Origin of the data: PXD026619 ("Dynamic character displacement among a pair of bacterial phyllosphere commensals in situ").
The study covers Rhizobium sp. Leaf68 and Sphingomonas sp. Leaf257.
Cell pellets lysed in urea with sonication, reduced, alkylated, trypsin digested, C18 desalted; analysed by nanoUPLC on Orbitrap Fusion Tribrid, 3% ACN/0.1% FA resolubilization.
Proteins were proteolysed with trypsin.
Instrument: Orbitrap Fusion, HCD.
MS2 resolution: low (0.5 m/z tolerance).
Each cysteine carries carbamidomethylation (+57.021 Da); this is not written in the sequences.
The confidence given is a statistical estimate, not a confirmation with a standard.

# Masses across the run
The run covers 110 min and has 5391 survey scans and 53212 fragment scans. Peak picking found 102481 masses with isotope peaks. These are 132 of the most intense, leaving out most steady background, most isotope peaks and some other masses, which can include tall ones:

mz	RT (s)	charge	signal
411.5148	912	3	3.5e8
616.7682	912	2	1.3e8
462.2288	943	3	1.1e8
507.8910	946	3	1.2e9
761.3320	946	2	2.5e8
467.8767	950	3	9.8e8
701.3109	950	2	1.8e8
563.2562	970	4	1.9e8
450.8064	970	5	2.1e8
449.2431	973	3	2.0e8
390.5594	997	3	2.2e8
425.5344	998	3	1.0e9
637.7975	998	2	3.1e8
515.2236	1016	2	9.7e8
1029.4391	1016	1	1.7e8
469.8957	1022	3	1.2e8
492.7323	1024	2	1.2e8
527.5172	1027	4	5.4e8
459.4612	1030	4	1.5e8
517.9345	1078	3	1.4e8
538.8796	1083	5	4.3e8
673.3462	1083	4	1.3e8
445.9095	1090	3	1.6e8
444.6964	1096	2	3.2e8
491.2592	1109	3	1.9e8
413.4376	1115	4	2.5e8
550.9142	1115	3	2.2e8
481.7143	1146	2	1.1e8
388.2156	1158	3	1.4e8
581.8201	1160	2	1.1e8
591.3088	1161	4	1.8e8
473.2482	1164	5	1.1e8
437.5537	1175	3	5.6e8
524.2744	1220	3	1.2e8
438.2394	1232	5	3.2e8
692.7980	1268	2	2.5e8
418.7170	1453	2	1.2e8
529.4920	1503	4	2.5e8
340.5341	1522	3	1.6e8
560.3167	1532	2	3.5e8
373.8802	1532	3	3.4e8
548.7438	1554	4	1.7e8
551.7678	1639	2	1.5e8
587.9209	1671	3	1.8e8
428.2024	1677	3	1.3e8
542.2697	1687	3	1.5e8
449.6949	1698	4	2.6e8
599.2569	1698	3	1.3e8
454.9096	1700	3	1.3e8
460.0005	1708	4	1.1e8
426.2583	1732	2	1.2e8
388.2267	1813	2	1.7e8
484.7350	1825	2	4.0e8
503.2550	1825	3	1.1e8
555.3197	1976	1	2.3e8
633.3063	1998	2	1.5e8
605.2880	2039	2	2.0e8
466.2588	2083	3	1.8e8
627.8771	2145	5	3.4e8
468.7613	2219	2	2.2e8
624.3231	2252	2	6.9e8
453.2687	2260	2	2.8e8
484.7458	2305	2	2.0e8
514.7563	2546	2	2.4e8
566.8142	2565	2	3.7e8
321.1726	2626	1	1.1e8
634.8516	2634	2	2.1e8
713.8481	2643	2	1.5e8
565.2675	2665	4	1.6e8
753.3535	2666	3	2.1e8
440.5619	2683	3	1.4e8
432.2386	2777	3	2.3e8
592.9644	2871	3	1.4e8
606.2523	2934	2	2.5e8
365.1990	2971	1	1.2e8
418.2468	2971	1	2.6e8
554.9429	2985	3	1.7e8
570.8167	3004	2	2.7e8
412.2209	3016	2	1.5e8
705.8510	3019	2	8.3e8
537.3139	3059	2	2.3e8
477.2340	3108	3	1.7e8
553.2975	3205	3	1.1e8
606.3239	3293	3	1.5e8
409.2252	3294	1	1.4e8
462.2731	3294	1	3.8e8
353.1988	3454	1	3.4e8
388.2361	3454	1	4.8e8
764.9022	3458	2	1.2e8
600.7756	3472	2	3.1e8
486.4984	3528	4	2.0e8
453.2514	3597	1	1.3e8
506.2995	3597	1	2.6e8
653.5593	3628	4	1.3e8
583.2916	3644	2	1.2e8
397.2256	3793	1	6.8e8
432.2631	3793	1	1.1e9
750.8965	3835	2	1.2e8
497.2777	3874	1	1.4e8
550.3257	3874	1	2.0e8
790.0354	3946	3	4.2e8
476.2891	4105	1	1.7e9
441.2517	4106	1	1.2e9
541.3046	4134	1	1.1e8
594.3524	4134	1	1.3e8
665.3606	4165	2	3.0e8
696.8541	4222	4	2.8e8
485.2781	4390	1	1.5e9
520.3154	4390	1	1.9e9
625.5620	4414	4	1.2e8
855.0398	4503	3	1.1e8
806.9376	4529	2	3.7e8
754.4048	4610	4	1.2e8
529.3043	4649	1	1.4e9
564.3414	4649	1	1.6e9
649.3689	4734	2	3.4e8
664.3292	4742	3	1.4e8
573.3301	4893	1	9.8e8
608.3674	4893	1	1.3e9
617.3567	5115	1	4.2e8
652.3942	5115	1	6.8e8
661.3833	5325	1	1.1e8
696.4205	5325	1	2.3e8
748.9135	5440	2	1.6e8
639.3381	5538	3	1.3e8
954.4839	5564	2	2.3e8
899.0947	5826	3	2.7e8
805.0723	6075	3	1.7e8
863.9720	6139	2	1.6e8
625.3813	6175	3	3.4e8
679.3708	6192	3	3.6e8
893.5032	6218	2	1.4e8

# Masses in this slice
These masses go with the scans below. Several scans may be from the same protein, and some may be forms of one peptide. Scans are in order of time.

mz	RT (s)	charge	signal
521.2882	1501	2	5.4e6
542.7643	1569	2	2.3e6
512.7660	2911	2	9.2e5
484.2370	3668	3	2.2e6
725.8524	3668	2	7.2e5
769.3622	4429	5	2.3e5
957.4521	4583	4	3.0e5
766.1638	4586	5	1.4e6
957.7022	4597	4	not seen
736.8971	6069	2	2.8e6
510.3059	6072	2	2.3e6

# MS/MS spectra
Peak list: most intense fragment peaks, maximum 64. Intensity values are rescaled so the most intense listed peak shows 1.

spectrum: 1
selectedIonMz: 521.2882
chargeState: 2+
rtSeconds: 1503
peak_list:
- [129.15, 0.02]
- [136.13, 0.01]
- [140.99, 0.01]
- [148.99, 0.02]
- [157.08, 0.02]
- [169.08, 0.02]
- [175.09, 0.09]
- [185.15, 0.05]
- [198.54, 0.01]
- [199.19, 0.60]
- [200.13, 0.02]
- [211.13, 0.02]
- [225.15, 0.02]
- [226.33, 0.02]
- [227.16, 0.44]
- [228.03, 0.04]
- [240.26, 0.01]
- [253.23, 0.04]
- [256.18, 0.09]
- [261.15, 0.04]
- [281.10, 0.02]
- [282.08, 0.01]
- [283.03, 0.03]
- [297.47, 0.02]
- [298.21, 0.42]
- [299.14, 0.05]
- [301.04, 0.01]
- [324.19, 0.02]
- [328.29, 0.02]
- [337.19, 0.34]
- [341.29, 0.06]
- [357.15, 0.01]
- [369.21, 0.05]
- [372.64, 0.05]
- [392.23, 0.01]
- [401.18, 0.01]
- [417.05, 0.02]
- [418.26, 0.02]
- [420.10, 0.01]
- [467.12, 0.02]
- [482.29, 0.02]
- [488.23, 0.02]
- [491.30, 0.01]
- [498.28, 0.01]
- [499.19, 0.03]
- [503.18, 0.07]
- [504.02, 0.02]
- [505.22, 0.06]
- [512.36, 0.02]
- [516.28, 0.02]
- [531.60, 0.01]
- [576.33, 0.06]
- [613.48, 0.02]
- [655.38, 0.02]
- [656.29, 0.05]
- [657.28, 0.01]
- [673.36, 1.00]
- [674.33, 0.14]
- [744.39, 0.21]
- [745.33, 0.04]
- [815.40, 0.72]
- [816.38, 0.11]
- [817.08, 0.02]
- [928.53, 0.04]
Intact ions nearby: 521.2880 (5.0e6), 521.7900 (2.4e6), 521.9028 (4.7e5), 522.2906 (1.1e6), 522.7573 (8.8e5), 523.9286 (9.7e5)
ID: ILAAPASQDR
Chance of being right: 50%
Other possibilities: LLAAPASQDR - 50%
The I/L forms fit the peaks equally well.
Peak annotations under the best match:
157.08,y1-H2O
175.09,y1
199.19,a2
227.16,b2
298.21,b3
337.19,y6²⁺
341.29,a4
369.21,b4
372.64,y7²⁺
418.26,y3
505.22,y4
576.33,y5
655.38,y6-H2O
656.29,y6-NH3
657.28,y6-NH3 isotope
673.36,y6
674.33,y6 isotope
744.39,y7
745.33,y7 isotope
815.40,y8
816.38,y8 isotope
928.53,y9

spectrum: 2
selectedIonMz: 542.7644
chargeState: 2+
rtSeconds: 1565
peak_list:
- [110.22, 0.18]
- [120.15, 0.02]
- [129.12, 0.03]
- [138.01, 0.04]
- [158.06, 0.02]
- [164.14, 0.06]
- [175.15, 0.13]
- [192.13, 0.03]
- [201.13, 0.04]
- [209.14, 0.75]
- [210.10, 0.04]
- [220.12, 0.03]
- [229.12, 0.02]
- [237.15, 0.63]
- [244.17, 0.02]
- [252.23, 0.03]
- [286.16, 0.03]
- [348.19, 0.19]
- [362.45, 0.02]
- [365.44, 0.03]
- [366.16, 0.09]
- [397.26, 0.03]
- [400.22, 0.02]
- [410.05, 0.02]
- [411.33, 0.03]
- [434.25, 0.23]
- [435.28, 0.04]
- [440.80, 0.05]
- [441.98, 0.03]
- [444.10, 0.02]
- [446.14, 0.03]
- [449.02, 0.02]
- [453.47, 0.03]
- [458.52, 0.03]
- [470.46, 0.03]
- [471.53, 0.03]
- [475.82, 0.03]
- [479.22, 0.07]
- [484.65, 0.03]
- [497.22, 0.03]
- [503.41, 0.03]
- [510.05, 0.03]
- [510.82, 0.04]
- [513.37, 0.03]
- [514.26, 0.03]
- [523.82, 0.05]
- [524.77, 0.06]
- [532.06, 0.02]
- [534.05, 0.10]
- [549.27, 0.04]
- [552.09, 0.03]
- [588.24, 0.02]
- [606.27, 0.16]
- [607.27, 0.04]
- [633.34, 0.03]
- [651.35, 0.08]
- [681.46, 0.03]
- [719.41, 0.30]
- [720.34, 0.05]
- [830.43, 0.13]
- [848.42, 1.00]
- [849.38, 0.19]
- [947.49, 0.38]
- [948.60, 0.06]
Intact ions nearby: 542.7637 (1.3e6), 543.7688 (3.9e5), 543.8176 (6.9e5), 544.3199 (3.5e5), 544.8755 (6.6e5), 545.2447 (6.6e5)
ID: HVELGDMQR
Chance of being right: 99%
Other possibilities: none in contention
Peak annotations:
175.15,y1
209.14,a2
237.15,b2
286.16,y2-NH3
348.19,b3-H2O
366.16,b3
434.25,y3
435.28,y3 isotope
479.22,b4
534.05,p-H2O²⁺
549.27,y4
588.24,y5-H2O
606.27,y5
607.27,y5 isotope
633.34,b6-H2O
651.35,b6
719.41,y6
720.34,y6 isotope
830.43,y7-H2O
848.42,y7
849.38,y7 isotope
947.49,y8
948.60,y8 isotope

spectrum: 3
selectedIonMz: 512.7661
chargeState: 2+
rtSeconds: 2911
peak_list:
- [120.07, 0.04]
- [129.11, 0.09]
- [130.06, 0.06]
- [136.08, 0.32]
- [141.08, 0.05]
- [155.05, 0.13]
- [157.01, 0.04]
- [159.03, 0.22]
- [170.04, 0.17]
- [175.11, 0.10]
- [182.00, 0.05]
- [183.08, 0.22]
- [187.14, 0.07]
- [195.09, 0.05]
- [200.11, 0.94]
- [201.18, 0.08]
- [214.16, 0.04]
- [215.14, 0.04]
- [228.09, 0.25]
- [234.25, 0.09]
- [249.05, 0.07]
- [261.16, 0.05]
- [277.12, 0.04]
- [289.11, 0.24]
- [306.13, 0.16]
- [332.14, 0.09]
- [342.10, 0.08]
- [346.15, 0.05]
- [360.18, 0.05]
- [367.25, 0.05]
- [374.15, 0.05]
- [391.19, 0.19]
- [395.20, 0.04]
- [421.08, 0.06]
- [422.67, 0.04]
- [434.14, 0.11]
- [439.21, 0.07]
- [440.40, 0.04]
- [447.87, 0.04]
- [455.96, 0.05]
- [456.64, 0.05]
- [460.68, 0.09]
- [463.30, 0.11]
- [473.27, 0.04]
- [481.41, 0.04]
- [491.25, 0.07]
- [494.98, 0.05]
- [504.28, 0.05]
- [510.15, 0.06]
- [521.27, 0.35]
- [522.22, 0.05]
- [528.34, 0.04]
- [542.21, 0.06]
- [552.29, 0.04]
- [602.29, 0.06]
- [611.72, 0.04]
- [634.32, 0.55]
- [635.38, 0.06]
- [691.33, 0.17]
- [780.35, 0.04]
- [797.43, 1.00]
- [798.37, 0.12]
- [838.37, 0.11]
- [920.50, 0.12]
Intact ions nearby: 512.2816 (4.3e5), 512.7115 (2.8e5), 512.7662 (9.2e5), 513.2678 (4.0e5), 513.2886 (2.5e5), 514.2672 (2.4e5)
ID: NLYLSQMR
Chance of being right: 99%
Other possibilities: none in contention
Peak annotations:
136.08,Imm-Y
157.01,y1-H2O
175.11,y1
200.11,a2
228.09,b2
261.16,y4²⁺
289.11,y2-NH3
306.13,y2
374.15,b3-NH3
391.19,b3
434.14,y3
521.27,y4
522.22,y4 isotope
634.32,y5
635.38,y5 isotope
691.33,a6
780.35,y6-NH3
797.43,y6
798.37,y6 isotope

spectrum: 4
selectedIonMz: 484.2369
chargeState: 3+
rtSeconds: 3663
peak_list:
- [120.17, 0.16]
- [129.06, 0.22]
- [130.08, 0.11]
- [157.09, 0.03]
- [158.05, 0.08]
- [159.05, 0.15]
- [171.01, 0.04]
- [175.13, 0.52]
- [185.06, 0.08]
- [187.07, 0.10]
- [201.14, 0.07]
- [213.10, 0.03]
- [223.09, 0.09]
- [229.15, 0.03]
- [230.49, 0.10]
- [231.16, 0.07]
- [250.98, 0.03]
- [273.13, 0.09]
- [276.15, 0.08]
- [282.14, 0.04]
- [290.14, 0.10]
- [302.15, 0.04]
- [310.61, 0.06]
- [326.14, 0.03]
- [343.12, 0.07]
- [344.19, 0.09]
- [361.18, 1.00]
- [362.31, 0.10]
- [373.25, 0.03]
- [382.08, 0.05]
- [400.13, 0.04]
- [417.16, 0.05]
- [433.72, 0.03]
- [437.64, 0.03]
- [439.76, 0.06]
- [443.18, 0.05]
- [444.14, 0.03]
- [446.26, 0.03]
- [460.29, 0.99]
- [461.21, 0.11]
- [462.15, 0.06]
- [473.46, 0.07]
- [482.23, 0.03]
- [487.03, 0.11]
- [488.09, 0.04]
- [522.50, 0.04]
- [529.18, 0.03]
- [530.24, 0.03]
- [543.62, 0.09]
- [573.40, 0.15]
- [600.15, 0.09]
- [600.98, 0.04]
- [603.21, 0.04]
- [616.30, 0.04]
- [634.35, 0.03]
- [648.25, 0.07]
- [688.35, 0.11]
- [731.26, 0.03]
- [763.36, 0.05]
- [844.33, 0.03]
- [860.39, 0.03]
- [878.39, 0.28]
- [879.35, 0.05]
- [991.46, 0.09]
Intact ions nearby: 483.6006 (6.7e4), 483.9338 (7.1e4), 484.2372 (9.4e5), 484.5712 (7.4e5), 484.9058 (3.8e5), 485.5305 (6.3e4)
ID: FKGEWDDLVADR
Chance of being right: 99%
Other possibilities: none in contention
Peak annotations:
120.17,Imm-F
157.09,y1-H2O
158.05,y1-NH3 or b3-H2O²⁺
159.05,Imm-W
175.13,y1
273.13,y2-NH3
276.15,b2
290.14,y2
344.19,y3-NH3
361.18,y3
362.31,y3 isotope
439.76,b7²⁺
460.29,y4
461.21,y4 isotope
573.40,y5
648.25,b5
688.35,y6
763.36,b6
860.39,b7-H2O
878.39,b7
879.35,b7 isotope
991.46,b8

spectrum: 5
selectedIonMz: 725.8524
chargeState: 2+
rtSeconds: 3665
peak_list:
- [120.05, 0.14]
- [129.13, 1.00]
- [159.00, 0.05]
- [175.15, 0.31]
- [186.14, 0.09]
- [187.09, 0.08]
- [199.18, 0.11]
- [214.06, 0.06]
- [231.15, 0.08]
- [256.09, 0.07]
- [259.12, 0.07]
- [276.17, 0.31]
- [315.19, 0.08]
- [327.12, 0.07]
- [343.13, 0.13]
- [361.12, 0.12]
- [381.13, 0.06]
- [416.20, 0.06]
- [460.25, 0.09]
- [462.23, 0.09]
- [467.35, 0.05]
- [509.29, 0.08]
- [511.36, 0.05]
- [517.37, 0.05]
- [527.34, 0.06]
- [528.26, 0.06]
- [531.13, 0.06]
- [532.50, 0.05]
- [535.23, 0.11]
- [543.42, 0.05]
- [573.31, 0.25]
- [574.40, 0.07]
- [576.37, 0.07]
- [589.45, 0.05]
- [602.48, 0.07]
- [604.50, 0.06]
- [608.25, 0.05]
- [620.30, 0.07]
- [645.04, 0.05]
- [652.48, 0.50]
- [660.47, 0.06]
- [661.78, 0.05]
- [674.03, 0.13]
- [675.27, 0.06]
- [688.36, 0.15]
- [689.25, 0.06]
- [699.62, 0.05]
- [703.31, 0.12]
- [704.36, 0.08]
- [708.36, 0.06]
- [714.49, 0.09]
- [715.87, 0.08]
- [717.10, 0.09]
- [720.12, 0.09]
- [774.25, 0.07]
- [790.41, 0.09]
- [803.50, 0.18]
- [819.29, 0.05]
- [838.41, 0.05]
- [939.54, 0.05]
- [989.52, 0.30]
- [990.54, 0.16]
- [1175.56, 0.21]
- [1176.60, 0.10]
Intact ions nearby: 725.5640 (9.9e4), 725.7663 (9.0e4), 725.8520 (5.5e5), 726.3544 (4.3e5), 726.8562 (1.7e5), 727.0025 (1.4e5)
The same neutral mass as scan 4, at another charge and at about the same time. The peaks in common include scan 4's b2, y1, y3, y4, y5 and y6.
ID: FKGEWDDLVADR
Chance of being right: 99%
Other possibilities: none in contention
Peak annotations:
159.00,Imm-W
175.15,y1
259.12,b2-NH3
276.17,b2
315.19,b3-H2O
343.13,y3-H2O
361.12,y3
460.25,y4
462.23,b4
573.31,y5
574.40,y5 isotope
620.30,a5
652.48,y11²⁺
688.36,y6
689.25,y6 isotope
717.10,p-H2O²⁺
803.50,y7
989.52,y8
990.54,y8 isotope
1175.56,y10
1176.60,y10 isotope

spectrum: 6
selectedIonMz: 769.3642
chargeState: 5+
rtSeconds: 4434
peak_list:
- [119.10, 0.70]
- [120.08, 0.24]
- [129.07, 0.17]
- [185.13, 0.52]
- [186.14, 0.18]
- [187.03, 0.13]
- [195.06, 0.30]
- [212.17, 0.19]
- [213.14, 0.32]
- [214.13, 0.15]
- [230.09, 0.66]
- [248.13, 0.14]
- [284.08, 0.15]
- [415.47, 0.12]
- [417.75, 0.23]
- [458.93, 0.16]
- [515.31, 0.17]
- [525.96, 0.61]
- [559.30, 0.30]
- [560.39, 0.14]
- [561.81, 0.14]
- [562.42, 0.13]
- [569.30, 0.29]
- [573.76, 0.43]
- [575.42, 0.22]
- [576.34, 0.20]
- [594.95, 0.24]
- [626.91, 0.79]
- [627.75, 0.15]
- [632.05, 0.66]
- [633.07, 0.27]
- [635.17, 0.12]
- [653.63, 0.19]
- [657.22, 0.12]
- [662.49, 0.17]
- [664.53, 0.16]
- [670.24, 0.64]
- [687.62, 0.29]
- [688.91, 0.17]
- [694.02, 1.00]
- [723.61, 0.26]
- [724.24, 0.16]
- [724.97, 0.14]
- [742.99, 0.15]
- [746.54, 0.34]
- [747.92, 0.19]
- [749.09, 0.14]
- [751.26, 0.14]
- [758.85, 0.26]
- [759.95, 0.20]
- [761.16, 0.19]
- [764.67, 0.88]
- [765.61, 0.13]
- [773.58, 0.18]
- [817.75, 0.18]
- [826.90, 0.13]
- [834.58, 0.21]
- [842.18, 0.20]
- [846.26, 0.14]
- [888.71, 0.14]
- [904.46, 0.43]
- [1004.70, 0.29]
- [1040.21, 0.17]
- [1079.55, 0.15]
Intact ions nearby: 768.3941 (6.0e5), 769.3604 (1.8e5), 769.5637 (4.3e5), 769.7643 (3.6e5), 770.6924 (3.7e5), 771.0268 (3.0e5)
ID: TQPM(+15.99)TRDEFEDDAPDAPVEHVALPDSEFKAELAR
Chance of being right: 99%
Other possibilities: none in contention
Peak annotations:
212.17,b2-H2O
213.14,b2-NH3
230.09,b2
525.96,y9²⁺
559.30,y5
560.39,y5 isotope
561.81,b9²⁺
575.42,b5
670.24,y18³⁺
687.62,y6
694.02,y19³⁺
764.67,y21³⁺
773.58,y14²⁺
834.58,y7
842.18,y15²⁺
846.26,b7
1004.70,y18²⁺
1040.21,y19²⁺

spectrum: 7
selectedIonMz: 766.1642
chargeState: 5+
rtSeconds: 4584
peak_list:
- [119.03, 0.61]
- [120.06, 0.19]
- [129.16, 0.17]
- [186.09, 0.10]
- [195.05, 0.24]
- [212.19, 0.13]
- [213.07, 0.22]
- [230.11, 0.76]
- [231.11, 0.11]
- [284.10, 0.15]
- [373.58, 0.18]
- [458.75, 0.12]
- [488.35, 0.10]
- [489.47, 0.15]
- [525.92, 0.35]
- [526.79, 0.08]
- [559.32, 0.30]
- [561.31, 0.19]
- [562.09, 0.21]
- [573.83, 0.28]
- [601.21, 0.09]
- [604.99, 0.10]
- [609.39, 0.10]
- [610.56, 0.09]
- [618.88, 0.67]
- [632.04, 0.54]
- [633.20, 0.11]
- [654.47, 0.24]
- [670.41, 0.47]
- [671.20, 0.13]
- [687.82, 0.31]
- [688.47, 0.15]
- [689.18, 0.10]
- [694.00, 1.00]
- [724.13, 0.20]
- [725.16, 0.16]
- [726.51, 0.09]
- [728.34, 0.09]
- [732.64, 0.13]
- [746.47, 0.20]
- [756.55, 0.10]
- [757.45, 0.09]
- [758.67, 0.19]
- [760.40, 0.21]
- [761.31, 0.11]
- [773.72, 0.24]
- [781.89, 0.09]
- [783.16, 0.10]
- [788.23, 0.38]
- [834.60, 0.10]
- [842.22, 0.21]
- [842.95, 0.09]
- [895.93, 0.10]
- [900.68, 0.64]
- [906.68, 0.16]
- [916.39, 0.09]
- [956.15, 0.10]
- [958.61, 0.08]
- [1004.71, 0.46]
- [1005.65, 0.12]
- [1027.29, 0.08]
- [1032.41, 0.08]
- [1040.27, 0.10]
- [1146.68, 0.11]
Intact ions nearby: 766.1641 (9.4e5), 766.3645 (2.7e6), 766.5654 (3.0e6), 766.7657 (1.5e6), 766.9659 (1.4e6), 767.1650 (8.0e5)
Against scan 6, this peptide measures about 16.00 Da lighter. Shared peaks include scan 6's b2, y7, y9²⁺, y14²⁺, y15²⁺, y18²⁺, y19²⁺ and y19³⁺.
ID: TQPMTRDEFEDDAPDAPVEHVALPDSEFKAELAR
Chance of being right: 90%
Other possibilities: none in contention
Peak annotations:
212.19,b2-H2O
213.07,b2-NH3
230.11,b2
488.35,y4
525.92,y9²⁺
559.32,y5 or b5
670.41,y18³⁺ or y6-NH3
694.00,y19³⁺
724.13,y13²⁺
773.72,y14²⁺
788.23,y22³⁺
834.60,y7
842.22,y15²⁺
906.68,y16²⁺
956.15,y17²⁺
1004.71,y18²⁺
1040.27,y19²⁺

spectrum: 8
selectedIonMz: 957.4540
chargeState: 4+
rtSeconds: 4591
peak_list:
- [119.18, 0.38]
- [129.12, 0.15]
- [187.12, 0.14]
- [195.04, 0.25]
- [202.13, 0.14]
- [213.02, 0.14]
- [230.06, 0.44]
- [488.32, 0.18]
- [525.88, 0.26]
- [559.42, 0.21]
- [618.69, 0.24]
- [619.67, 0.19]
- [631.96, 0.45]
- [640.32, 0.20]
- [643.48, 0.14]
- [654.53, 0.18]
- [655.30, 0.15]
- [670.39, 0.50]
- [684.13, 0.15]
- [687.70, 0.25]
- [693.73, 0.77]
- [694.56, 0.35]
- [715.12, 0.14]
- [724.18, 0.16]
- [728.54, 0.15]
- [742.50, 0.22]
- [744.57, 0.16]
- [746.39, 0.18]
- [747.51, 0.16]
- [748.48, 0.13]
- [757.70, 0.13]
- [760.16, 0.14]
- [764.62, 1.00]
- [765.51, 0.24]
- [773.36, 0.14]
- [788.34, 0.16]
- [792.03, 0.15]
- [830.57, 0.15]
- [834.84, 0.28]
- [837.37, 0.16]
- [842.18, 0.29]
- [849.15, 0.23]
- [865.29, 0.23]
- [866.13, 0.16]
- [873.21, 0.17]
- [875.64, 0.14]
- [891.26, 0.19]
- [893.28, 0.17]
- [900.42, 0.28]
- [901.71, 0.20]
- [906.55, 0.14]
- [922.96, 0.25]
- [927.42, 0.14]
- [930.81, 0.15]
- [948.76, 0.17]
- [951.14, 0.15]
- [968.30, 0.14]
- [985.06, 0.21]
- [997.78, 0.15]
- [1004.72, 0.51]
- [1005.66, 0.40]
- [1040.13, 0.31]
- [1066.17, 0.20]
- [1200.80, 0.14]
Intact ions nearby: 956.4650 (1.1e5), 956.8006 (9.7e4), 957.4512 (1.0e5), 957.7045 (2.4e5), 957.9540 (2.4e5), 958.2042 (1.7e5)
The same neutral mass as scan 7, at another charge and at about the same time. The peaks in common include that scan's y4, y7, y9²⁺, y13²⁺, y15²⁺, y18²⁺ and y19²⁺.
ID: TQPMTRDEFEDDAPDAPVEHVALPDSEFKAELAR
Chance of being right: 99%
Other possibilities: none in contention
Peak annotations:
488.32,y4
525.88,y9²⁺
559.42,y5 or b5
618.69,b10²⁺
631.96,y11²⁺ or y17-H2O³⁺
670.39,y18³⁺
687.70,y6
724.18,y13²⁺
764.62,y21³⁺
830.57,b7
834.84,y7
842.18,y15²⁺
1004.72,y18²⁺
1040.13,y19²⁺

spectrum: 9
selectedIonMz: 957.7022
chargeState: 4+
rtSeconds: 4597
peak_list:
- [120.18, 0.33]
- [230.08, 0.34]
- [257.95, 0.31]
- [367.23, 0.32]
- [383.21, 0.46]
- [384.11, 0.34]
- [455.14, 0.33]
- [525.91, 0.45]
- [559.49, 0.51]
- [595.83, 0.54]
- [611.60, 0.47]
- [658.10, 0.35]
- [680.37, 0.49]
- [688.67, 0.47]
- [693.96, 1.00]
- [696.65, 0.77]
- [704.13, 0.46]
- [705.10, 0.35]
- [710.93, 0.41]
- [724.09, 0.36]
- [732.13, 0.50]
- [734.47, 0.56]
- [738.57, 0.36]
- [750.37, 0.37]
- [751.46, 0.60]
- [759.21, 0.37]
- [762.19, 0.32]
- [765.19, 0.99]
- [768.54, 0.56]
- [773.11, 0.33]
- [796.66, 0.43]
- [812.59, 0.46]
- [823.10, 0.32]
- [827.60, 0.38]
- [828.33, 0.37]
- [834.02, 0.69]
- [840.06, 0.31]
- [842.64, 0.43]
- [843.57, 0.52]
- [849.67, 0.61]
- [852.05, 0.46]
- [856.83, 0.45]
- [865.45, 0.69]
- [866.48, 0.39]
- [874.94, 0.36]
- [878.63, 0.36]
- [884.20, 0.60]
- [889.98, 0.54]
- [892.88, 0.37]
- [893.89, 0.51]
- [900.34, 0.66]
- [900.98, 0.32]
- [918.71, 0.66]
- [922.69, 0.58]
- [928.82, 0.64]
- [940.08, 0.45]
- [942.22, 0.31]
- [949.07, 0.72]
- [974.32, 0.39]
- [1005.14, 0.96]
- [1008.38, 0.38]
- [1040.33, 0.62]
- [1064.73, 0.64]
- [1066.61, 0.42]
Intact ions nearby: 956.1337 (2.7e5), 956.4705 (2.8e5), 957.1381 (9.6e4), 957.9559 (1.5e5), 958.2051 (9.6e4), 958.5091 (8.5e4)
ID: TQPMTRDEFEDDAPDAPVEHVALPDSEFKAELAR selected as M+1
Chance of being right: 50%
Other possibilities: none in contention
Peak annotations:
120.18,Imm-F
559.49,y5
1040.33,y19²⁺

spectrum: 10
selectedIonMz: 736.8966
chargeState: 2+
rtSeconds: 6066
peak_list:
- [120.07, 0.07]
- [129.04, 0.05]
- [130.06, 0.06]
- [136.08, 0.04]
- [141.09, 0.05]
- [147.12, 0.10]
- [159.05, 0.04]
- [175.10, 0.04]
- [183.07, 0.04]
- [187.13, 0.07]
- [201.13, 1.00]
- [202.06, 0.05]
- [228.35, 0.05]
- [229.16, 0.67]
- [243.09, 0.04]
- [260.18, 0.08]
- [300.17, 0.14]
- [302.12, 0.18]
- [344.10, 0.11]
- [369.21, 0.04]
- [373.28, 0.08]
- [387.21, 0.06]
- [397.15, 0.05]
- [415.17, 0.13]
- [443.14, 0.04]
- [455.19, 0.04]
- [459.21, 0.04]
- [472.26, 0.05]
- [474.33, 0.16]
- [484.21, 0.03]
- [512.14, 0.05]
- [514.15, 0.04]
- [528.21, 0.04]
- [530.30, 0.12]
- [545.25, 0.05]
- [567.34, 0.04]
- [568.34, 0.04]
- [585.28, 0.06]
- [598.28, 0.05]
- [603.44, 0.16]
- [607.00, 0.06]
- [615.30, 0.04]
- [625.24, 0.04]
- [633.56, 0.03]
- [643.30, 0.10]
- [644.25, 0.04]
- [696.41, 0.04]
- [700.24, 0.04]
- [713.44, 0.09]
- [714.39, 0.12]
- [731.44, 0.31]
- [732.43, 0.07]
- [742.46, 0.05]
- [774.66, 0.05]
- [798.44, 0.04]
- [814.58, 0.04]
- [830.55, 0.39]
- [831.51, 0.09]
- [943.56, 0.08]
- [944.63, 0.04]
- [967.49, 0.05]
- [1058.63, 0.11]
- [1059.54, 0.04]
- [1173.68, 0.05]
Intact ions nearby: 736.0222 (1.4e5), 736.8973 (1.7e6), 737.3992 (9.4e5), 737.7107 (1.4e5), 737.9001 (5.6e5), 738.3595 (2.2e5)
ID: DLADDLVQETLLK
Chance of being right: 99%
Other possibilities: none in contention
Peak annotations:
129.04,y1-H2O
130.06,y1-NH3
147.12,y1
201.13,a2
229.16,b2
243.09,y2-NH3
260.18,y2
300.17,b3
373.28,y3
387.21,a4
397.15,b4-H2O
415.17,b4
472.26,y8²⁺
474.33,y4
512.14,b5-H2O
530.30,b5
585.28,y5-H2O
603.44,y5
615.30,a6
625.24,b6-H2O
643.30,b6
644.25,b6 isotope
713.44,y6-H2O
714.39,y6-NH3 or a7
731.44,y6
732.43,y6 isotope
742.46,b7
830.55,y7
831.51,y7 isotope
943.56,y8
944.63,y8 isotope
1058.63,y9
1059.54,y9 isotope
1173.68,y10

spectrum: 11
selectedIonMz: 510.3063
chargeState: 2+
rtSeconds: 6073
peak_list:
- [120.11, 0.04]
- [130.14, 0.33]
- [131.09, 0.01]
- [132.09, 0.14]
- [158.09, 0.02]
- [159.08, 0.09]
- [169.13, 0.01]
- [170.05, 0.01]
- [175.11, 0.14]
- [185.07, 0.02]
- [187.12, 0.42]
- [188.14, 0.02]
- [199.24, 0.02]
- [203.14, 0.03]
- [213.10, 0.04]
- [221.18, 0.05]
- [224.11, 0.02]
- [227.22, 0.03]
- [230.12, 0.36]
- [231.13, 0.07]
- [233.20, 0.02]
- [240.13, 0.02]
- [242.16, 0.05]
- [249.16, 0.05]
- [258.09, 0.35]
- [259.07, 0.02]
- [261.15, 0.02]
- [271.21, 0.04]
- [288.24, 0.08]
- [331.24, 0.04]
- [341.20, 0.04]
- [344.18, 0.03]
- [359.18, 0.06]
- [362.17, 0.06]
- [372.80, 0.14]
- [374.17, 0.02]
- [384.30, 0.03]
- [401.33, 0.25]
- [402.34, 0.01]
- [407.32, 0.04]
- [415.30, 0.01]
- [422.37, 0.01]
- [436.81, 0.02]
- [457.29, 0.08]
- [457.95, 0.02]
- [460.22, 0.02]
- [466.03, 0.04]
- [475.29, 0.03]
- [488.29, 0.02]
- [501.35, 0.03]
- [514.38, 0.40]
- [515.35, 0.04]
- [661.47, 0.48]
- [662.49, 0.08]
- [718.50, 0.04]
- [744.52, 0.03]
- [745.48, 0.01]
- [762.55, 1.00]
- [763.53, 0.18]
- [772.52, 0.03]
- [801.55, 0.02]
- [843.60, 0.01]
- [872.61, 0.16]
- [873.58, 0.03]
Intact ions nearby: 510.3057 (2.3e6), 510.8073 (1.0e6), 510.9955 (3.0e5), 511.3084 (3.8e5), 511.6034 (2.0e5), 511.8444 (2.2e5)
ID: AWTFIILR
Chance of being right: 99%
Other possibilities: none in contention
Peak annotations:
120.11,Imm-F
158.09,y1-NH3
159.08,Imm-W
175.11,y1
230.12,a2
258.09,b2
271.21,y2-NH3
288.24,y2
341.20,b3-H2O
359.18,b3
372.80,y6-H2O²⁺
384.30,y3-NH3
401.33,y3
402.34,y3 isotope
501.35,p-H2O²⁺
514.38,y4
515.35,y4 isotope
661.47,y5
662.49,y5 isotope
744.52,y6-H2O
762.55,y6
763.53,y6 isotope

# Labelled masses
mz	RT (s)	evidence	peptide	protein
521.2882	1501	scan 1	ILAAPASQDR (I or L uncertain)	Sigma-70 family RNA polymerase sigma factor (A0ABU5LRT7)
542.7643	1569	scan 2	HVELGDMQR	Sigma-70 family RNA polymerase sigma factor (A0ABU5LRT7)
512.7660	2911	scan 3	NLYLSQMR	Sigma-70 family RNA polymerase sigma factor (A0ABU5LRT7)
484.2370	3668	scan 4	FKGEWDDLVADR	Sigma-70 family RNA polymerase sigma factor (A0ABU5LRT7)
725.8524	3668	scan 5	FKGEWDDLVADR	Sigma-70 family RNA polymerase sigma factor (A0ABU5LRT7)
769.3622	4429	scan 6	TQPM(+15.99)TRDEFEDDAPDAPVEHVALPDSEFKAELAR	Sigma-70 family RNA polymerase sigma factor (A0ABU5LRT7)
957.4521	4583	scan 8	TQPMTRDEFEDDAPDAPVEHVALPDSEFKAELAR	Sigma-70 family RNA polymerase sigma factor (A0ABU5LRT7)
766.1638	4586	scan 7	TQPMTRDEFEDDAPDAPVEHVALPDSEFKAELAR	Sigma-70 family RNA polymerase sigma factor (A0ABU5LRT7)
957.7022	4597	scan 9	TQPMTRDEFEDDAPDAPVEHVALPDSEFKAELAR selected as M+1 (uncertain)	Sigma-70 family RNA polymerase sigma factor (A0ABU5LRT7), if the peptide is right
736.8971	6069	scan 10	DLADDLVQETLLK	Sigma-70 family RNA polymerase sigma factor (A0ABU5LRT7)
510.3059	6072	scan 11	AWTFIILR	Sigma-70 family RNA polymerase sigma factor (A0ABU5LRT7)

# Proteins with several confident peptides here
- Scans 1, 2, 3, 4, 5, 6, 7, 8, 10 and 11: 7 peptides of Sigma-70 family RNA polymerase sigma factor (N4G62_11480, A0ABU5LRT7, Sphingomonas sanguinis). These scans cover residues 2-35, 52-64, 80-95 and 99-129 of its 215 residues. Scan 9 may belong here too.